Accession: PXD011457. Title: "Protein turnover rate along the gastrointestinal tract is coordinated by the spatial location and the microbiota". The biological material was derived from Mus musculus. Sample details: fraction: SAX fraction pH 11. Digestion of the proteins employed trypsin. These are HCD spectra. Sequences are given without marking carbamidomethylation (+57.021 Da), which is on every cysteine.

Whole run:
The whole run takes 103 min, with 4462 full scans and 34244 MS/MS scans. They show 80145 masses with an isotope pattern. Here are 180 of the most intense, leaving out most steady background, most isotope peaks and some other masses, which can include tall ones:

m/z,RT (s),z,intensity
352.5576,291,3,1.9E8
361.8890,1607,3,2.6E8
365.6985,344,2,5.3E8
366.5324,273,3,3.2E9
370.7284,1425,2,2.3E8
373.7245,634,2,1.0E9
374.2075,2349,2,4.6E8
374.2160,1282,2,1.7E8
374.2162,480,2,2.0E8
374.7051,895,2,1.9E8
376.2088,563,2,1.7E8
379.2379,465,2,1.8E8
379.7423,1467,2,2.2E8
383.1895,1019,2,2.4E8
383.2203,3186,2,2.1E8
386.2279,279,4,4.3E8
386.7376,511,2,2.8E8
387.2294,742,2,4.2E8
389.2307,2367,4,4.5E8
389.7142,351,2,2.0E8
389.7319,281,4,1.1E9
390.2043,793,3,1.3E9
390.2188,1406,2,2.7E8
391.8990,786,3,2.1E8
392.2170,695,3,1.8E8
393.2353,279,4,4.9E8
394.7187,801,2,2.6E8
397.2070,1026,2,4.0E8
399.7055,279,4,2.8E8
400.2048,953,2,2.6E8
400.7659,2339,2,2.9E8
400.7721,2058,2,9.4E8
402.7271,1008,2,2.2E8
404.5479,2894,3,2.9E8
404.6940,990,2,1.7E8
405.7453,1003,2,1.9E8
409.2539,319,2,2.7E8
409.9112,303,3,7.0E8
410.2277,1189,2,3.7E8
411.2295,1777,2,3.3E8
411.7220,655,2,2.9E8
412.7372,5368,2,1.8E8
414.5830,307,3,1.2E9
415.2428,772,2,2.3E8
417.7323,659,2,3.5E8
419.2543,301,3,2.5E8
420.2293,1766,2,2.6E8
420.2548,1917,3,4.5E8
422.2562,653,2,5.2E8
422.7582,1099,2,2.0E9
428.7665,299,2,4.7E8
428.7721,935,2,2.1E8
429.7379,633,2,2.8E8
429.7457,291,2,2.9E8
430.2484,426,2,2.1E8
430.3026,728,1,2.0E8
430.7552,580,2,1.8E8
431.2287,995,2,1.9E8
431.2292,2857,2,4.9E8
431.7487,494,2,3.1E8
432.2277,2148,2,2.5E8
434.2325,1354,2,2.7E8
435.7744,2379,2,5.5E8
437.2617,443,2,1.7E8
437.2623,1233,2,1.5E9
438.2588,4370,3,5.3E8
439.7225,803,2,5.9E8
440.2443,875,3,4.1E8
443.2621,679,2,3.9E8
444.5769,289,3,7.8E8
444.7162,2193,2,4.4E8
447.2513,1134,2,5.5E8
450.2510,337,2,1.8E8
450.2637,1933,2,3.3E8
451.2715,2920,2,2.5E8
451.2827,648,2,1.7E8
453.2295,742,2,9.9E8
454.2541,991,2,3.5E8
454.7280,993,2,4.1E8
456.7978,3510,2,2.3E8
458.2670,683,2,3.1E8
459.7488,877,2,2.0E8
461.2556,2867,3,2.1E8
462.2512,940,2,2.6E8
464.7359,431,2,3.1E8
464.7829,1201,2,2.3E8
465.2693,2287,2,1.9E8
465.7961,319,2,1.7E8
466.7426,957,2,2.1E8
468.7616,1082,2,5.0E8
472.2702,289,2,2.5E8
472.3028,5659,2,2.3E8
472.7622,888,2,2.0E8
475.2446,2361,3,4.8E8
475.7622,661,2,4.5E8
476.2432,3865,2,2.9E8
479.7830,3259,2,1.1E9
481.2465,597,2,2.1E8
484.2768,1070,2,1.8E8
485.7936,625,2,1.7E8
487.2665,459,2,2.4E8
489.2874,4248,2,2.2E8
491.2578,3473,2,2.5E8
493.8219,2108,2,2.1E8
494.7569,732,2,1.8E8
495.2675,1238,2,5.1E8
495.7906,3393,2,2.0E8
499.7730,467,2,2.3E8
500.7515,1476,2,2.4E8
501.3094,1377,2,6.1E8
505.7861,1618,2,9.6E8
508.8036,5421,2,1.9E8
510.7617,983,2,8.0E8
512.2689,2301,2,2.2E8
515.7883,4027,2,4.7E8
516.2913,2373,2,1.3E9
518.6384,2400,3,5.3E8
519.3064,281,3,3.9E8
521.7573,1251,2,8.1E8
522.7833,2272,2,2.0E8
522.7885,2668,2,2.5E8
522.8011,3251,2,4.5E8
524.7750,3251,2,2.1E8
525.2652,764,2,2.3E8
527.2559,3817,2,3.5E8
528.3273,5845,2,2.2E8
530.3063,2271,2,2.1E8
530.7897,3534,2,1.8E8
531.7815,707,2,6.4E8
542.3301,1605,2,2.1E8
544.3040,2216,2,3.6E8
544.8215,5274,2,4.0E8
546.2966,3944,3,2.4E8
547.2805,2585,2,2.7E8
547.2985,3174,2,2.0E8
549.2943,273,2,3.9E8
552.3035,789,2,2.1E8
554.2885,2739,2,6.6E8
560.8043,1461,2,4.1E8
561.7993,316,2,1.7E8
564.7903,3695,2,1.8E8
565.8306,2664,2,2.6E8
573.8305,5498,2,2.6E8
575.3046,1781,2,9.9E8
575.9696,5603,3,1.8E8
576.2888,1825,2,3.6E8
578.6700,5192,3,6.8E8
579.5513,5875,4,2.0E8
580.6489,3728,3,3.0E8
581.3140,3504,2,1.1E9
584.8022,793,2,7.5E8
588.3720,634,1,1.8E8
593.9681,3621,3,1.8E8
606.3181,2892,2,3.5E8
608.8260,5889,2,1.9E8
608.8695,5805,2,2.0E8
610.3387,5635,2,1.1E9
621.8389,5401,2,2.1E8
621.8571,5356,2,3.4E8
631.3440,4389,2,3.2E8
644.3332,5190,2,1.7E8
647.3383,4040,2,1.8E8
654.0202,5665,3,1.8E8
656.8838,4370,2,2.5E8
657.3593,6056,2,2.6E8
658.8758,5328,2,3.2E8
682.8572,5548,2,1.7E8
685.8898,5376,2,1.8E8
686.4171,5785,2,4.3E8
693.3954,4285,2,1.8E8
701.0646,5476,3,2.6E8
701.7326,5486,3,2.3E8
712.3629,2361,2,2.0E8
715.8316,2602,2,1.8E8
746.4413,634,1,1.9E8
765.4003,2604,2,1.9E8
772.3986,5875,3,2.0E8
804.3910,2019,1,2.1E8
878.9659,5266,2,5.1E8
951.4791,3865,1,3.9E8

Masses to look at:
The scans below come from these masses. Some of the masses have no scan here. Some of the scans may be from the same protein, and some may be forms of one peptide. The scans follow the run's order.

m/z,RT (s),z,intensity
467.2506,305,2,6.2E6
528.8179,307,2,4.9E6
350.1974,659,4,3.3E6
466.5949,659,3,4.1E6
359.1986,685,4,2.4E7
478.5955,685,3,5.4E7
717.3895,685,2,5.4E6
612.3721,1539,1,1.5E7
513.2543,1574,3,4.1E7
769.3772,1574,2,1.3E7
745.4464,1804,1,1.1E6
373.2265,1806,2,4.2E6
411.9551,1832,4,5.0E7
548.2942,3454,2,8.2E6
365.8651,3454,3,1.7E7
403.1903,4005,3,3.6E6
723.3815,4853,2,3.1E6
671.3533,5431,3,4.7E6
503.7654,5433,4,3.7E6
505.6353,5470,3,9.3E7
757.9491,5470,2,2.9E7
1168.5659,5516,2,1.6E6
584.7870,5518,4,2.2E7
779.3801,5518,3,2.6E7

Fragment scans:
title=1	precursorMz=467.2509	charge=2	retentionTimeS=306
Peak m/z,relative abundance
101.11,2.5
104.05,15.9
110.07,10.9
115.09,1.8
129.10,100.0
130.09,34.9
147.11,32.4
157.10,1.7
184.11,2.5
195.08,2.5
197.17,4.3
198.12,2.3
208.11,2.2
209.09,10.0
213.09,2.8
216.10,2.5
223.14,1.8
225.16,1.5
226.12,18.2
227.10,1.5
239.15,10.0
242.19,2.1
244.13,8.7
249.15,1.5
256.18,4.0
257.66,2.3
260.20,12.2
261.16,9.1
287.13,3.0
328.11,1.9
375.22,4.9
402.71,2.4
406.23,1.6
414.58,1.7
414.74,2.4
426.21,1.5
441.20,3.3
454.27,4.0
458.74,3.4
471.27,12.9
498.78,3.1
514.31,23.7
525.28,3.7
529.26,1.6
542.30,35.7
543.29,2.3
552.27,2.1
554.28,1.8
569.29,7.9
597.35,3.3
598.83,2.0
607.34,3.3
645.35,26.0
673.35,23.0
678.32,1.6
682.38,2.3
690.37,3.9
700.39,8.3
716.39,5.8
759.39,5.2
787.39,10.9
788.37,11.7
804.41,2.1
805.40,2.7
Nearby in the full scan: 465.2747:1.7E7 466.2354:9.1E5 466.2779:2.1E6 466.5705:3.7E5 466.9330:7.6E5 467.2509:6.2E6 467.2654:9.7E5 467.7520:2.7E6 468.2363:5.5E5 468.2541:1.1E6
Peak annotations: y1+ 147.11, y2+ 261.16, y6+ 678.32, b2+ 256.18, b4+ 471.27, b5+ 542.30, b6+ 673.35, b7+ 787.39, y1-H2O+ 129.10, y1-NH3+ 130.09, y2-NH3+ 244.13, b2-NH3+ 239.15, b5-NH3+ 525.28, a5+ 514.31, a6+ 645.35, a7+ 759.39, prec-NH3++ 458.74, TNA internal 287.13, imm K 101.11, imm M 104.05
Proposed peptides:
- VRTNAMNK - almost certain

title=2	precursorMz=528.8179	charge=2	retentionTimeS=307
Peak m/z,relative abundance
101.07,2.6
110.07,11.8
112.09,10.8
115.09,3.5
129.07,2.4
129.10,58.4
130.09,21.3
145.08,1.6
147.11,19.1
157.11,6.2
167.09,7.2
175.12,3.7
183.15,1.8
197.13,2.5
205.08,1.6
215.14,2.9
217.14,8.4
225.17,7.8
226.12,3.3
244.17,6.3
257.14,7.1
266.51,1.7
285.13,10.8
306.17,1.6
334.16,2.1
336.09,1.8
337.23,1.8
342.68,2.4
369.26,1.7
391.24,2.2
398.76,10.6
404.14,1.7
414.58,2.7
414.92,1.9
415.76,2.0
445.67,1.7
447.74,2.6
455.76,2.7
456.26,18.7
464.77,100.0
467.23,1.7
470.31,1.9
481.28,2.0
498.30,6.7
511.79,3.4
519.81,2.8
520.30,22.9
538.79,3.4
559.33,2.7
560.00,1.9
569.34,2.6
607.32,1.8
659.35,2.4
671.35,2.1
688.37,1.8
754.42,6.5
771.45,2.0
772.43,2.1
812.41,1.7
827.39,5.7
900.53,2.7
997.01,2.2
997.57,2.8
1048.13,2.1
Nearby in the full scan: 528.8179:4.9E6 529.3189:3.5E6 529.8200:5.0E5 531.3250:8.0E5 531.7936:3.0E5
Peak annotations: y1+ 147.11, y5+ 559.33, y8+ 900.53, b3+ 369.26, b4+ 498.30, b5+ 569.34, b7+ 754.42, b8++ 455.76, y1-H2O+ 129.10, y1-NH3+ 130.09, y6-NH3+ 671.35, b4-NH3+ 481.28, a4+ 470.31, prec-H2O++ 519.81, prec-NH3++ 520.30, imm R-NH3 112.09
Proposed peptides:
- RIVEAANRK - almost certain

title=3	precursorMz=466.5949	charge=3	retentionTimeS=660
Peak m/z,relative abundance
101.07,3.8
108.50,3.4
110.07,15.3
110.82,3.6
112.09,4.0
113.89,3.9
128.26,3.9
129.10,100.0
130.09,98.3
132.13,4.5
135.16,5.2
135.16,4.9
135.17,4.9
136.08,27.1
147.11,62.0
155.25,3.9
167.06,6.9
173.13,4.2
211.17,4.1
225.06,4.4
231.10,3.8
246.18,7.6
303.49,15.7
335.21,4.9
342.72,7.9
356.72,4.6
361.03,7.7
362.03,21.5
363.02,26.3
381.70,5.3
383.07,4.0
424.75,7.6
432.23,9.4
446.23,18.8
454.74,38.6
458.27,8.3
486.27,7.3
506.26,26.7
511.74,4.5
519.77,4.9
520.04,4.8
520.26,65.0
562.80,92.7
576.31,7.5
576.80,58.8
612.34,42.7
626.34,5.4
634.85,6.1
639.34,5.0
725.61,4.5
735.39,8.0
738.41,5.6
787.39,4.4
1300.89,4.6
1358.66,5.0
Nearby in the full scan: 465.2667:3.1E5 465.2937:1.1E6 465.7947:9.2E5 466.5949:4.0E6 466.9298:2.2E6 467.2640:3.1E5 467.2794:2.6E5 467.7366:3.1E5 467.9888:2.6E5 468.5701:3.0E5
Peak annotations: y1+ 147.11, y2+ 246.18, b4+ 486.27, b7++ 454.74, b8++ 520.26, b9++ 576.80, b10++ 626.34, y1-H2O+ 129.10, y1-NH3+ 130.09, b6-NH3++ 381.70, b7-NH3++ 446.23, b8-NH3++ 511.74, a2+ 173.13, a4+ 458.27, imm H 110.07, imm R-NH3 112.09
Proposed peptides:
- VTREHREMLVK - highly likely

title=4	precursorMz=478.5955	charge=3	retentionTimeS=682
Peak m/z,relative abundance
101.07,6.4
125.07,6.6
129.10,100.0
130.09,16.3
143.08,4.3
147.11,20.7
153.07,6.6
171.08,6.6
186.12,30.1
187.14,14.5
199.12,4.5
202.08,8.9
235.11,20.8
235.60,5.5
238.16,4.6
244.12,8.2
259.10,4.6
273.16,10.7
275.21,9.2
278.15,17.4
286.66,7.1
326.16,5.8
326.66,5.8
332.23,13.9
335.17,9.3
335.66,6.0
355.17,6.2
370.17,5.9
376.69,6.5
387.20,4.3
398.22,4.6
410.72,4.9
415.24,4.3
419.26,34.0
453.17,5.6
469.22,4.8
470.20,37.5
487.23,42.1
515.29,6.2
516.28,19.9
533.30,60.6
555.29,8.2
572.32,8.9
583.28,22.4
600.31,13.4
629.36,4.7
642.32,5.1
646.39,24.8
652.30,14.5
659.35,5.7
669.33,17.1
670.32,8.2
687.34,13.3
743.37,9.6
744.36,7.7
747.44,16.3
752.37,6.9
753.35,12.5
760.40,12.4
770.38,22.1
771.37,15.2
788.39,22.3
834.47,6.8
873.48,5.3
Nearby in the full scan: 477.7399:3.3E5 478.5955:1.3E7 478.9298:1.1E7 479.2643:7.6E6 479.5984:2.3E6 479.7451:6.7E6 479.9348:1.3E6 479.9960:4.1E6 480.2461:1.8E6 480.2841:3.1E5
Peak annotations: y1+ 147.11, y2+ 275.21, y3+ 332.23, y4+ 419.26, y5+ 533.30, y6+ 646.39, y7+ 747.44, y8+ 834.47, b4+ 487.23, b4++ 244.12, b5+ 600.31, b6+ 687.34, b7+ 788.39, y1-H2O+ 129.10, y1-NH3+ 130.09, y5-H2O+ 515.29, y5-NH3+ 516.28, y6-NH3+ 629.36, b3-NH3+ 355.17, b4-H2O+ 469.22, b4-NH3+ 470.20, b4-H2O++ 235.11, b4-NH3++ 235.60, b5-NH3+ 583.28, b6-H2O+ 669.33, b6-NH3+ 670.32, b6-H2O++ 335.17, b6-NH3++ 335.66, b7-H2O+ 770.38, b7-NH3+ 771.37, a1+ 101.07, a5+ 572.32, a6+ 659.35, a7+ 760.40, GK internal 186.12, NS internal 202.08, NSG internal 259.10, SGK internal 273.16, NSGK internal 387.20
Proposed peptides:
- QSRDISTLNSGKK - almost certain

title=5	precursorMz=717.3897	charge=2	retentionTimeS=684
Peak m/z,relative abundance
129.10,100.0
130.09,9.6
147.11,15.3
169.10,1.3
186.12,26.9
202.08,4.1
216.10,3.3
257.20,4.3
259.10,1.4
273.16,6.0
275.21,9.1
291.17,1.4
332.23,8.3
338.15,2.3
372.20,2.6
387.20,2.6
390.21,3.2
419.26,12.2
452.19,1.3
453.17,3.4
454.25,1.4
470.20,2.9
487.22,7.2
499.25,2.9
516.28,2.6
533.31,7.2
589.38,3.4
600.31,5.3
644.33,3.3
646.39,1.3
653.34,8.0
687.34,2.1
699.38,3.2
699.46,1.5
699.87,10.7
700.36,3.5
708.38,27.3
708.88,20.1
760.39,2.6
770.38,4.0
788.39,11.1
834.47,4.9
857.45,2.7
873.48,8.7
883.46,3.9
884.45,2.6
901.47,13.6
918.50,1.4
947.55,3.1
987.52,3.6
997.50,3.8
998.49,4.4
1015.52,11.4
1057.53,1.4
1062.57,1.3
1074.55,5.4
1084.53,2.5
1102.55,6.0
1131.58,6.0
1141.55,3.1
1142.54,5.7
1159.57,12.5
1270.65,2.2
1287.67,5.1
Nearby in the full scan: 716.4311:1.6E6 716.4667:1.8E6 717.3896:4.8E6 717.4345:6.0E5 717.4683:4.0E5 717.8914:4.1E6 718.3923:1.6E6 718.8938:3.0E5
Same neutral mass as scan 4, at another charge and at about the same time. Shared peaks include scan 4's b7+, y1+, y2+, y3+, y4+, y5+, y6+ and y8+.
Peak annotations: y1+ 147.11, y2+ 275.21, y3+ 332.23, y4+ 419.26, y5+ 533.31, y6+ 646.39, y8+ 834.47, y9+ 947.55, b2+ 216.10, b3+ 372.20, b4+ 487.22, b5+ 600.31, b6+ 687.34, b7+ 788.39, b8+ 901.47, b9+ 1015.52, b10+ 1102.55, b11+ 1159.57, b12+ 1287.67, b12++ 644.33, y1-H2O+ 129.10, y1-NH3+ 130.09, y2-H2O+ 257.20, y5-NH3+ 516.28, b4-NH3+ 470.20, b7-H2O+ 770.38, b8-H2O+ 883.46, b8-NH3+ 884.45, b9-H2O+ 997.50, b9-NH3+ 998.49, b9-H2O++ 499.25, b10-H2O+ 1084.53, b11-H2O+ 1141.55, b11-NH3+ 1142.54, b12-NH3+ 1270.65, a7+ 760.39, a8+ 873.48, a9+ 987.52, a10+ 1074.55, a11+ 1131.58, prec-H2O++ 708.38, prec-NH3++ 708.88, GK internal 186.12, NS internal 202.08, NSG internal 259.10, SGK internal 273.16, NSGK internal 387.20
Proposed peptides:
- QSRDISTLNSGKK - almost certain

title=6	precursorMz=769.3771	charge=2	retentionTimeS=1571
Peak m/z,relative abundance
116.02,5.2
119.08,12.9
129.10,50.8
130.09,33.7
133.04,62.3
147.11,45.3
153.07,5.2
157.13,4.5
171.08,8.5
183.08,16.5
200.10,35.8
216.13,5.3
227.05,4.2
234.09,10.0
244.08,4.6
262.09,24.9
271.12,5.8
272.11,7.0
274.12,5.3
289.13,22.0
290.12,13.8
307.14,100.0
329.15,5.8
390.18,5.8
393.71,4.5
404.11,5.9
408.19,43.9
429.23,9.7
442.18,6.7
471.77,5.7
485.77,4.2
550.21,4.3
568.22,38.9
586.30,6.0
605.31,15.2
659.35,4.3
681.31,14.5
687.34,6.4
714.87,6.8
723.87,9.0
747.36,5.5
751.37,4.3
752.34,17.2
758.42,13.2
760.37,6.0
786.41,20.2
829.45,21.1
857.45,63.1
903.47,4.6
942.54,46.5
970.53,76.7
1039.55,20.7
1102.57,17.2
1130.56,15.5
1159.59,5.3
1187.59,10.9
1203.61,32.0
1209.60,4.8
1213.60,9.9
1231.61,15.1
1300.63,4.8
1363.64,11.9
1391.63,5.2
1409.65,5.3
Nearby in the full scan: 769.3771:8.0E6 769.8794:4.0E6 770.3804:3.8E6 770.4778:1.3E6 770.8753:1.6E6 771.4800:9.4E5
Peak annotations: y1+ 147.11, y2+ 307.14, y3+ 408.19, y4+ 568.22, y5+ 681.31, y6+ 752.34, y10+ 1209.60, y10++ 605.31, b2+ 200.10, b3+ 329.15, b5+ 586.30, b6+ 687.34, b7+ 786.41, b7++ 393.71, b8+ 857.45, b8++ 429.23, b9+ 970.53, b9++ 485.77, b10+ 1130.56, b11+ 1231.61, b12+ 1391.63, y1-H2O+ 129.10, y1-NH3+ 130.09, y2-H2O+ 289.13, y2-NH3+ 290.12, y3-H2O+ 390.18, y4-H2O+ 550.21, b2-NH3+ 183.08, b11-H2O+ 1213.60, a6+ 659.35, a7+ 758.42, a8+ 829.45, a9+ 942.54, a10+ 1102.57, a11+ 1203.61, a12+ 1363.64, prec-H2O++ 760.37, CT-CO internal 234.09, CT-H2O internal 244.08, CT internal 262.09, LC internal 274.12, imm C(cam) 133.04
Proposed peptides:
- AQETRTVALCTCK - almost certain

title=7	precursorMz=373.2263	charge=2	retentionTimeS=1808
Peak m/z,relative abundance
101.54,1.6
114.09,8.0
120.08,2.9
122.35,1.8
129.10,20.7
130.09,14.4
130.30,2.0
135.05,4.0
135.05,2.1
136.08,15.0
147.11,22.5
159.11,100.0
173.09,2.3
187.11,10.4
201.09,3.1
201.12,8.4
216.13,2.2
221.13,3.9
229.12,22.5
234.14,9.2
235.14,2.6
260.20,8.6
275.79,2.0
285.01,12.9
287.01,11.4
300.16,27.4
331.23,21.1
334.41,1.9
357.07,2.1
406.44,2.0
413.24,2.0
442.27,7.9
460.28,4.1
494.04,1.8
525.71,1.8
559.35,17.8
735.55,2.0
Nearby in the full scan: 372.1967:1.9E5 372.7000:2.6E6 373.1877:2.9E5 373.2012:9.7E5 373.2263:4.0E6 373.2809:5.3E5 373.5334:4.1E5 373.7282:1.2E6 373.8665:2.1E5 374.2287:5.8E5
Peak annotations: y1+ 147.11, y2+ 260.20, y3+ 331.23, y4+ 460.28, y5+ 559.35, b2+ 187.11, y1-H2O+ 129.10, y1-NH3+ 130.09, y4-H2O+ 442.27, a2+ 159.11, EA-CO internal 173.09, EA internal 201.09, VE-CO internal 201.12, VE internal 229.12, VEA internal 300.16, VEAL internal 413.24
Proposed peptides:
- SVVEALK - highly likely

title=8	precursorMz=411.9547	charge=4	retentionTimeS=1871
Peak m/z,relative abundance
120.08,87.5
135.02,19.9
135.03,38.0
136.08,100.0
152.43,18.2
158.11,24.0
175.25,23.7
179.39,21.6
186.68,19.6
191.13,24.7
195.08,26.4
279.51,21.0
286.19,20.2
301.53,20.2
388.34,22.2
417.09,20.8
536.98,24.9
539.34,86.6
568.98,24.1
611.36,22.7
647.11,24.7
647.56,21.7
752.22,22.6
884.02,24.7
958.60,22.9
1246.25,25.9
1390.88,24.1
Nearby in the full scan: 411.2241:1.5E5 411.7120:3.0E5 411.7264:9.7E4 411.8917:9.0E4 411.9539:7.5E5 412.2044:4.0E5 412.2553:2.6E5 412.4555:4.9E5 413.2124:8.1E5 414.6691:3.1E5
Peak annotations: no ion series assigned
Proposed peptides: no reliable match

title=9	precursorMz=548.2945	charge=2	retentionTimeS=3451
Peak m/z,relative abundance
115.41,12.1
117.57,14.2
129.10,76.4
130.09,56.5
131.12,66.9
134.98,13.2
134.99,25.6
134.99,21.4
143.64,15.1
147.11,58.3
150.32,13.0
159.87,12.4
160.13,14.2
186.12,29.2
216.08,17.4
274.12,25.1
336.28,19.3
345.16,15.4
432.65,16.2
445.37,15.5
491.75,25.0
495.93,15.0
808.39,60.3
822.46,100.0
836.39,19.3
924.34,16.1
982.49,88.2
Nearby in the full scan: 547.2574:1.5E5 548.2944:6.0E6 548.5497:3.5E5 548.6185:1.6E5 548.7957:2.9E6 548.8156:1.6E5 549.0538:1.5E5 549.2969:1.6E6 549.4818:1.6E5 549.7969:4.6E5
Peak annotations: y1+ 147.11, y6+ 822.46, y7+ 982.49, y7++ 491.75, b2+ 274.12, b5++ 345.16, b6+ 836.39, y1-H2O+ 129.10, y1-NH3+ 130.09, a6+ 808.39
Proposed peptides:
- ICMQRFIK - almost certain

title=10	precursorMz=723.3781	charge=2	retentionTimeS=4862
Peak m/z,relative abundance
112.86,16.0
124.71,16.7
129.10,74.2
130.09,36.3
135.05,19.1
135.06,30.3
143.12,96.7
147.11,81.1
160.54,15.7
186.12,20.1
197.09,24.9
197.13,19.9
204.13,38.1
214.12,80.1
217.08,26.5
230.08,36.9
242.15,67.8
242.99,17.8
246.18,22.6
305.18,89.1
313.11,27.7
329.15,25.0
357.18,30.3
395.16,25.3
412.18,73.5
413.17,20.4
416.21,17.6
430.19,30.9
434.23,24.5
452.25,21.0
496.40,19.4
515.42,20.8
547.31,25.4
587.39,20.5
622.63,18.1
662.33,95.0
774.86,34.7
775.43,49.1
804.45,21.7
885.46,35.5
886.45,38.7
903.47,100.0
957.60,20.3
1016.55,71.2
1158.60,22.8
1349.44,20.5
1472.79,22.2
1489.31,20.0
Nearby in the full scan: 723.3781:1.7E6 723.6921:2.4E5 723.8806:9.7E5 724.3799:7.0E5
Peak annotations: y1+ 147.11, y2+ 204.13, y3+ 305.18, y4+ 434.23, y5+ 547.31, y6+ 662.33, y7+ 775.43, y8+ 903.47, y9+ 1016.55, b2+ 214.12, b3+ 329.15, b4+ 430.19, y1-H2O+ 129.10, y1-NH3+ 130.09, y4-H2O+ 416.21, y8-H2O+ 885.46, y8-NH3+ 886.45, b2-NH3+ 197.09, b4-H2O+ 412.18, b4-NH3+ 413.17, a2+ 186.12, DT internal 217.08, ND internal 230.08, IQ internal 242.15, QID internal 357.18
Proposed peptides:
- VNDTIQIDLETGK - almost certain

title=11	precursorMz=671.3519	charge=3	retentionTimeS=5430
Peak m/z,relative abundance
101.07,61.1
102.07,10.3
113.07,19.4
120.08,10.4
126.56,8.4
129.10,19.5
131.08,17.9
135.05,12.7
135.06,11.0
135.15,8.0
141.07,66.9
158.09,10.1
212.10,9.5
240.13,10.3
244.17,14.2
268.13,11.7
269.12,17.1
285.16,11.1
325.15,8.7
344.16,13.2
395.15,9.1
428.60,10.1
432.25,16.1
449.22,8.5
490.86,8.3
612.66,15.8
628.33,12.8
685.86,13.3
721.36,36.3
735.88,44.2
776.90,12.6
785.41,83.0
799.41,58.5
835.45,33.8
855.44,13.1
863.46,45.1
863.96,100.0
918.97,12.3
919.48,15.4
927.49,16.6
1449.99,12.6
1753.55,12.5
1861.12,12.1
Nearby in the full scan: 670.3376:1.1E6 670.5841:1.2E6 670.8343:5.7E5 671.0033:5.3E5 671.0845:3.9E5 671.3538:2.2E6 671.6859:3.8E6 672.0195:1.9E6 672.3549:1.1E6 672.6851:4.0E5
Peak annotations: y9++ 628.33, y11++ 735.88, y12++ 785.41, y14++ 863.46, y15++ 927.49, b4+ 344.16, y1-H2O+ 129.10, y12-NH3++ 776.90, y15-NH3++ 918.97, b2-H2O+ 141.07, b3-H2O+ 269.12, a2+ 131.08, QGV internal 285.16, imm Q 101.07, imm F 120.08, y15-NH3++ iso1 919.48
Proposed peptides:
- GTQGVVTNFEIFRMREK - highly likely

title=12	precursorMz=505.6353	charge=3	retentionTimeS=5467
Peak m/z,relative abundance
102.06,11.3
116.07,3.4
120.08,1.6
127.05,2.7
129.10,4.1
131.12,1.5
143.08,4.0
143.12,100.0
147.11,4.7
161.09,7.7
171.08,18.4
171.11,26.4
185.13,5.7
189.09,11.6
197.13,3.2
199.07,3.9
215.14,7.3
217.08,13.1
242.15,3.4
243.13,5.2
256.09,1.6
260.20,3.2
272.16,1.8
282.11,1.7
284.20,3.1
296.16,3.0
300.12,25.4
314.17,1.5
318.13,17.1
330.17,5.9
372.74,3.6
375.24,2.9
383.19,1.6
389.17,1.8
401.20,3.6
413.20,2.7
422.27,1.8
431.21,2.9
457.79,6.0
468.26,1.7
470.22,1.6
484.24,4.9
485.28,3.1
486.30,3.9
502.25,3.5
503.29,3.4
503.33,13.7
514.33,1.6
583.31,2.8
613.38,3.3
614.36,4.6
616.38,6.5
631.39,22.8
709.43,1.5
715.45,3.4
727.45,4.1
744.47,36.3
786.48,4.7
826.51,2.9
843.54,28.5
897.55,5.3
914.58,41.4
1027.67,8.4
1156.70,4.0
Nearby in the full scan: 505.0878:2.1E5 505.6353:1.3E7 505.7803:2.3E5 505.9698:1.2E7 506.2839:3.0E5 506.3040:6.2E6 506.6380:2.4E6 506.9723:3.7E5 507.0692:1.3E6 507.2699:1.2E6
Peak annotations: y1+ 147.11, y2+ 260.20, y4+ 503.33, y5+ 631.39, y6+ 744.47, y6++ 372.74, y7+ 843.54, y7++ 422.27, y8+ 914.58, y8++ 457.79, y9+ 1027.67, y9++ 514.33, y10+ 1156.70, b2+ 171.11, b3+ 272.16, y1-H2O+ 129.10, y4-NH3+ 486.30, y5-H2O+ 613.38, y5-NH3+ 614.36, y6-NH3+ 727.45, y7-NH3+ 826.51, y8-NH3+ 897.55, b5-H2O+ 470.22, b6-H2O+ 583.31, a2+ 143.12, TS-CO internal 161.09, TS-H2O internal 171.08, IA internal 185.13, TS internal 189.09, SE-H2O internal 199.07, EI-CO internal 215.14, SE internal 217.08, LQ internal 242.15, EI internal 243.13, IAV internal 284.20, EIA-H2O internal 296.16, TSE-H2O internal 300.12, EIA internal 314.17, TSE internal 318.13, SEI internal 330.17, SEIA internal 401.20, TSEI internal 431.21, LQSR internal 485.28, imm E 102.06
Proposed peptides:
- AVTSEIAVLQSRLK - almost certain

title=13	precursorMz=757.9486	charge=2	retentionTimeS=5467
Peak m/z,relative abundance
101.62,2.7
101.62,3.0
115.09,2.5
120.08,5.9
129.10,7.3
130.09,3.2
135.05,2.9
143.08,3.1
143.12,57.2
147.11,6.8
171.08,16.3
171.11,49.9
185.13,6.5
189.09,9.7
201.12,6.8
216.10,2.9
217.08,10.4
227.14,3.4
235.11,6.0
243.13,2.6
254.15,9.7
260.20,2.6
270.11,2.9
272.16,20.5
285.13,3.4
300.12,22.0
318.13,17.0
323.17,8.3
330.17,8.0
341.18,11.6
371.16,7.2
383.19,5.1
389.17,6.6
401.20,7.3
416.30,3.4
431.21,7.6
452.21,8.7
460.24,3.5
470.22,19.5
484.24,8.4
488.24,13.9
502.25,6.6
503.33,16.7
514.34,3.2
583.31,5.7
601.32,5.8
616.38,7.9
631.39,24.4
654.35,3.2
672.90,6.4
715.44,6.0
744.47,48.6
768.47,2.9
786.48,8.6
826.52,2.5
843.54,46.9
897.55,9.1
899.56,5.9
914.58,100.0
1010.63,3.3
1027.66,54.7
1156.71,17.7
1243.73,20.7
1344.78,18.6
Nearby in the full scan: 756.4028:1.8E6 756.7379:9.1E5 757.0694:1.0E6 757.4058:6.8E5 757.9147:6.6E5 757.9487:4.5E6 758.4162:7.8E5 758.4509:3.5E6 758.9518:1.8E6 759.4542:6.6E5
Same neutral mass as scan 12, at another charge and at about the same time. The peaks in common include that scan's y4+, y5+, y6+, y7+, y8+, y9+, y9++ and y10+.
Peak annotations: y1+ 147.11, y2+ 260.20, y3+ 416.30, y4+ 503.33, y5+ 631.39, y6+ 744.47, y7+ 843.54, y8+ 914.58, y9+ 1027.66, y9++ 514.34, y10+ 1156.71, y11+ 1243.73, y12+ 1344.78, y12++ 672.90, b2+ 171.11, b3+ 272.16, b5+ 488.24, b6+ 601.32, y1-H2O+ 129.10, y1-NH3+ 130.09, y7-NH3+ 826.52, y8-NH3+ 897.55, y9-NH3+ 1010.63, b3-H2O+ 254.15, b4-H2O+ 341.18, b5-H2O+ 470.22, b6-H2O+ 583.31, b7-H2O+ 654.35, a2+ 143.12, a5+ 460.24, TS-H2O internal 171.08, IA internal 185.13, TS internal 189.09, VT internal 201.12, QS internal 216.10, SE internal 217.08, EI internal 243.13, TSE-H2O internal 300.12, TSE internal 318.13, SEI internal 330.17, SEIA internal 401.20, TSEI internal 431.21
Proposed peptides:
- AVTSEIAVLQSRLK - almost certain

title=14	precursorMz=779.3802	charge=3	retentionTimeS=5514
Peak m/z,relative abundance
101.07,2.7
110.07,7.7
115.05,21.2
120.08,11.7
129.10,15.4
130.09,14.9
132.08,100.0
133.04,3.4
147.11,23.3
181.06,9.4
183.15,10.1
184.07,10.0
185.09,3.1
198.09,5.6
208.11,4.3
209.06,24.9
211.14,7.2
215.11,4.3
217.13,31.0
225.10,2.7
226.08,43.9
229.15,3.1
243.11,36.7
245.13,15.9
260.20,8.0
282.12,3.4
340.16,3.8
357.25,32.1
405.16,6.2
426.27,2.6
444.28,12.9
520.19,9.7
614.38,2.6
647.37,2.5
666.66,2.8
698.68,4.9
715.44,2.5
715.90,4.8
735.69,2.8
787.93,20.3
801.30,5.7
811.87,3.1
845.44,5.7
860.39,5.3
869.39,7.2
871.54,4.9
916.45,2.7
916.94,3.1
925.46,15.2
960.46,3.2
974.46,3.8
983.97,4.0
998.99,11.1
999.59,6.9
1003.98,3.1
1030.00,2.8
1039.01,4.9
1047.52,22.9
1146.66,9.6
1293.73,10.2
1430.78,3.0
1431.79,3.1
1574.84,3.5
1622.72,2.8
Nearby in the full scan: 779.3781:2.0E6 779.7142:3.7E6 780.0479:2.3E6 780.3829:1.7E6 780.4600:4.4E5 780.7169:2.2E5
Peak annotations: y1+ 147.11, y2+ 260.20, y3+ 357.25, y4+ 444.28, y6+ 614.38, y7+ 715.44, y8+ 871.54, y9+ 999.59, y10+ 1146.66, y11+ 1293.73, y11++ 647.37, y12+ 1430.78, y12++ 715.90, y14+ 1574.84, y14++ 787.93, y15++ 845.44, y16++ 925.46, y17++ 998.99, y18++ 1047.52, y18+++ 698.68, b2+ 243.11, b3+ 340.16, y1-H2O+ 129.10, y1-NH3+ 130.09, y4-H2O+ 426.27, y16-H2O++ 916.45, y16-NH3++ 916.94, y18-NH3++ 1039.01, b2-H2O+ 225.10, b2-NH3+ 226.08, b7-H2O+ 801.30, a2+ 215.11, PL-CO internal 183.15, SP internal 185.09, PL internal 211.14, PF-CO internal 217.13, PF internal 245.13, GSH internal 282.12, PFC internal 405.16, PFCD internal 520.19, imm Q 101.07, imm H 110.07, imm F 120.08, imm C(cam) 133.04, y12+ iso1 1431.79
Proposed peptides:
- NQPFCDGSHFFQRTGLSPLK - almost certain

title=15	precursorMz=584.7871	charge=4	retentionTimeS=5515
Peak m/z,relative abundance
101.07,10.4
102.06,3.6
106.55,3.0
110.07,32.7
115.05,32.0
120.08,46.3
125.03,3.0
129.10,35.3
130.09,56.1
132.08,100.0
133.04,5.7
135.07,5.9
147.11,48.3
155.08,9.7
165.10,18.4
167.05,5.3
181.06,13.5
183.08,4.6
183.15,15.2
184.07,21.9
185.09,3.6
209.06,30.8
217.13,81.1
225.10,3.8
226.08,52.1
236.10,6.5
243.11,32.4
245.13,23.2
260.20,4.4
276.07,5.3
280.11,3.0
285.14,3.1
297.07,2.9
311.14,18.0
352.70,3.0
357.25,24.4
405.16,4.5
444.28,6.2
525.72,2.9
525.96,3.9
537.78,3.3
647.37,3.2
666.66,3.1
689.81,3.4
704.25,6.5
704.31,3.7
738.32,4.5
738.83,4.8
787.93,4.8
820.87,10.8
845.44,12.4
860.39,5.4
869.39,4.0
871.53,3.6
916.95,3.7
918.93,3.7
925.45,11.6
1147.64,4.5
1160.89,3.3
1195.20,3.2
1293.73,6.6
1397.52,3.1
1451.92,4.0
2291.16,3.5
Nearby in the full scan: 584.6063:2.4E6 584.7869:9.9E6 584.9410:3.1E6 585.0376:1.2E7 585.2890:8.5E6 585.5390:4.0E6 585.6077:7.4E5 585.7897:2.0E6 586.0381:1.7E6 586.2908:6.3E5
The same neutral mass as scan 14, at another charge and at about the same time. The peaks in common include scan 14's y3+, y4+, y8+, y11+, y11++, y14++, y15++ and y16++.
Peak annotations: y1+ 147.11, y2+ 260.20, y3+ 357.25, y4+ 444.28, y8+ 871.53, y11+ 1293.73, y11++ 647.37, y14++ 787.93, y15++ 845.44, y16++ 925.45, b2+ 243.11, y1-H2O+ 129.10, y1-NH3+ 130.09, y16-NH3++ 916.95, b2-H2O+ 225.10, b2-NH3+ 226.08, PFC internal 405.16, imm Q 101.07, imm H 110.07, imm F 120.08, imm C(cam) 133.04
Proposed peptides:
- NQPFCDGSHFFQRTGLSPLK - almost certain

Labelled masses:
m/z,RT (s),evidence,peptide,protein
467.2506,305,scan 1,VRTNAMNK,Mrrf
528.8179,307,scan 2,RIVEAANRK,Ndufaf2
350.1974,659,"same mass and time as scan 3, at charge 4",VTREHREMLVK,Mrrf
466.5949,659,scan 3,VTREHREMLVK,Mrrf
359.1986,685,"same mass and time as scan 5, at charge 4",QSRDISTLNSGKK,Rpn1
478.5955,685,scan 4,QSRDISTLNSGKK,Rpn1
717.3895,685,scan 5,QSRDISTLNSGKK,Rpn1
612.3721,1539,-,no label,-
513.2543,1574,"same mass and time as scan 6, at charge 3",AQETRTVALCTCK,Cisd3
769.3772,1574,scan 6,AQETRTVALCTCK,Cisd3
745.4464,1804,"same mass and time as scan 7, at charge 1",SVVEALK,Mrrf
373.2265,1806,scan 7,SVVEALK,Mrrf
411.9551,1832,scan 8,no label,-
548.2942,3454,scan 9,ICMQRFIK,Rps4x
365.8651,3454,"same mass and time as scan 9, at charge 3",ICMQRFIK,Rps4x
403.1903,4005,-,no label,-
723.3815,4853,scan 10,VNDTIQIDLETGK,Rps4x
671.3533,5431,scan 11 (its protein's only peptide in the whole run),GTQGVVTNFEIFRMREK,Eif3b (rests on one peptide)
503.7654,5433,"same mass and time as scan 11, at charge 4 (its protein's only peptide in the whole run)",GTQGVVTNFEIFRMREK,Eif3b (rests on one peptide)
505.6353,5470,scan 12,AVTSEIAVLQSRLK,Rpn1
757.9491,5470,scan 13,AVTSEIAVLQSRLK,Rpn1
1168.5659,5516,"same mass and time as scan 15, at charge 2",NQPFCDGSHFFQRTGLSPLK,Cisd3
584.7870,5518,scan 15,NQPFCDGSHFFQRTGLSPLK,Cisd3
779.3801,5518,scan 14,NQPFCDGSHFFQRTGLSPLK,Cisd3

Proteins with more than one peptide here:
- Scans 1, 3 and 7: 3 peptides of Ribosome-recycling factor, mitochondrial (Mrrf, Q9D6S7). These scans cover residues 94-100, 185-195 and 211-218 of its 262 residues.
- Scans 4, 5, 12 and 13: 2 peptides of Dolichyl-diphosphooligosaccharide--protein glycosyltransferase subunit 1 (Rpn1, Q91YQ5). These scans cover residues 506-518 and 526-539 of its 608 residues.
- Scans 6, 14 and 15: 2 peptides of CDGSH iron-sulfur domain-containing protein 3, mitochondrial (Cisd3, B1AR13). These scans cover residues 77-96 and 99-111 of its 137 residues.
- Scans 9 and 10: 2 peptides of Small ribosomal subunit protein eS4 (Rps4x, P62702). These scans cover residues 64-71 and 156-168 of its 263 residues.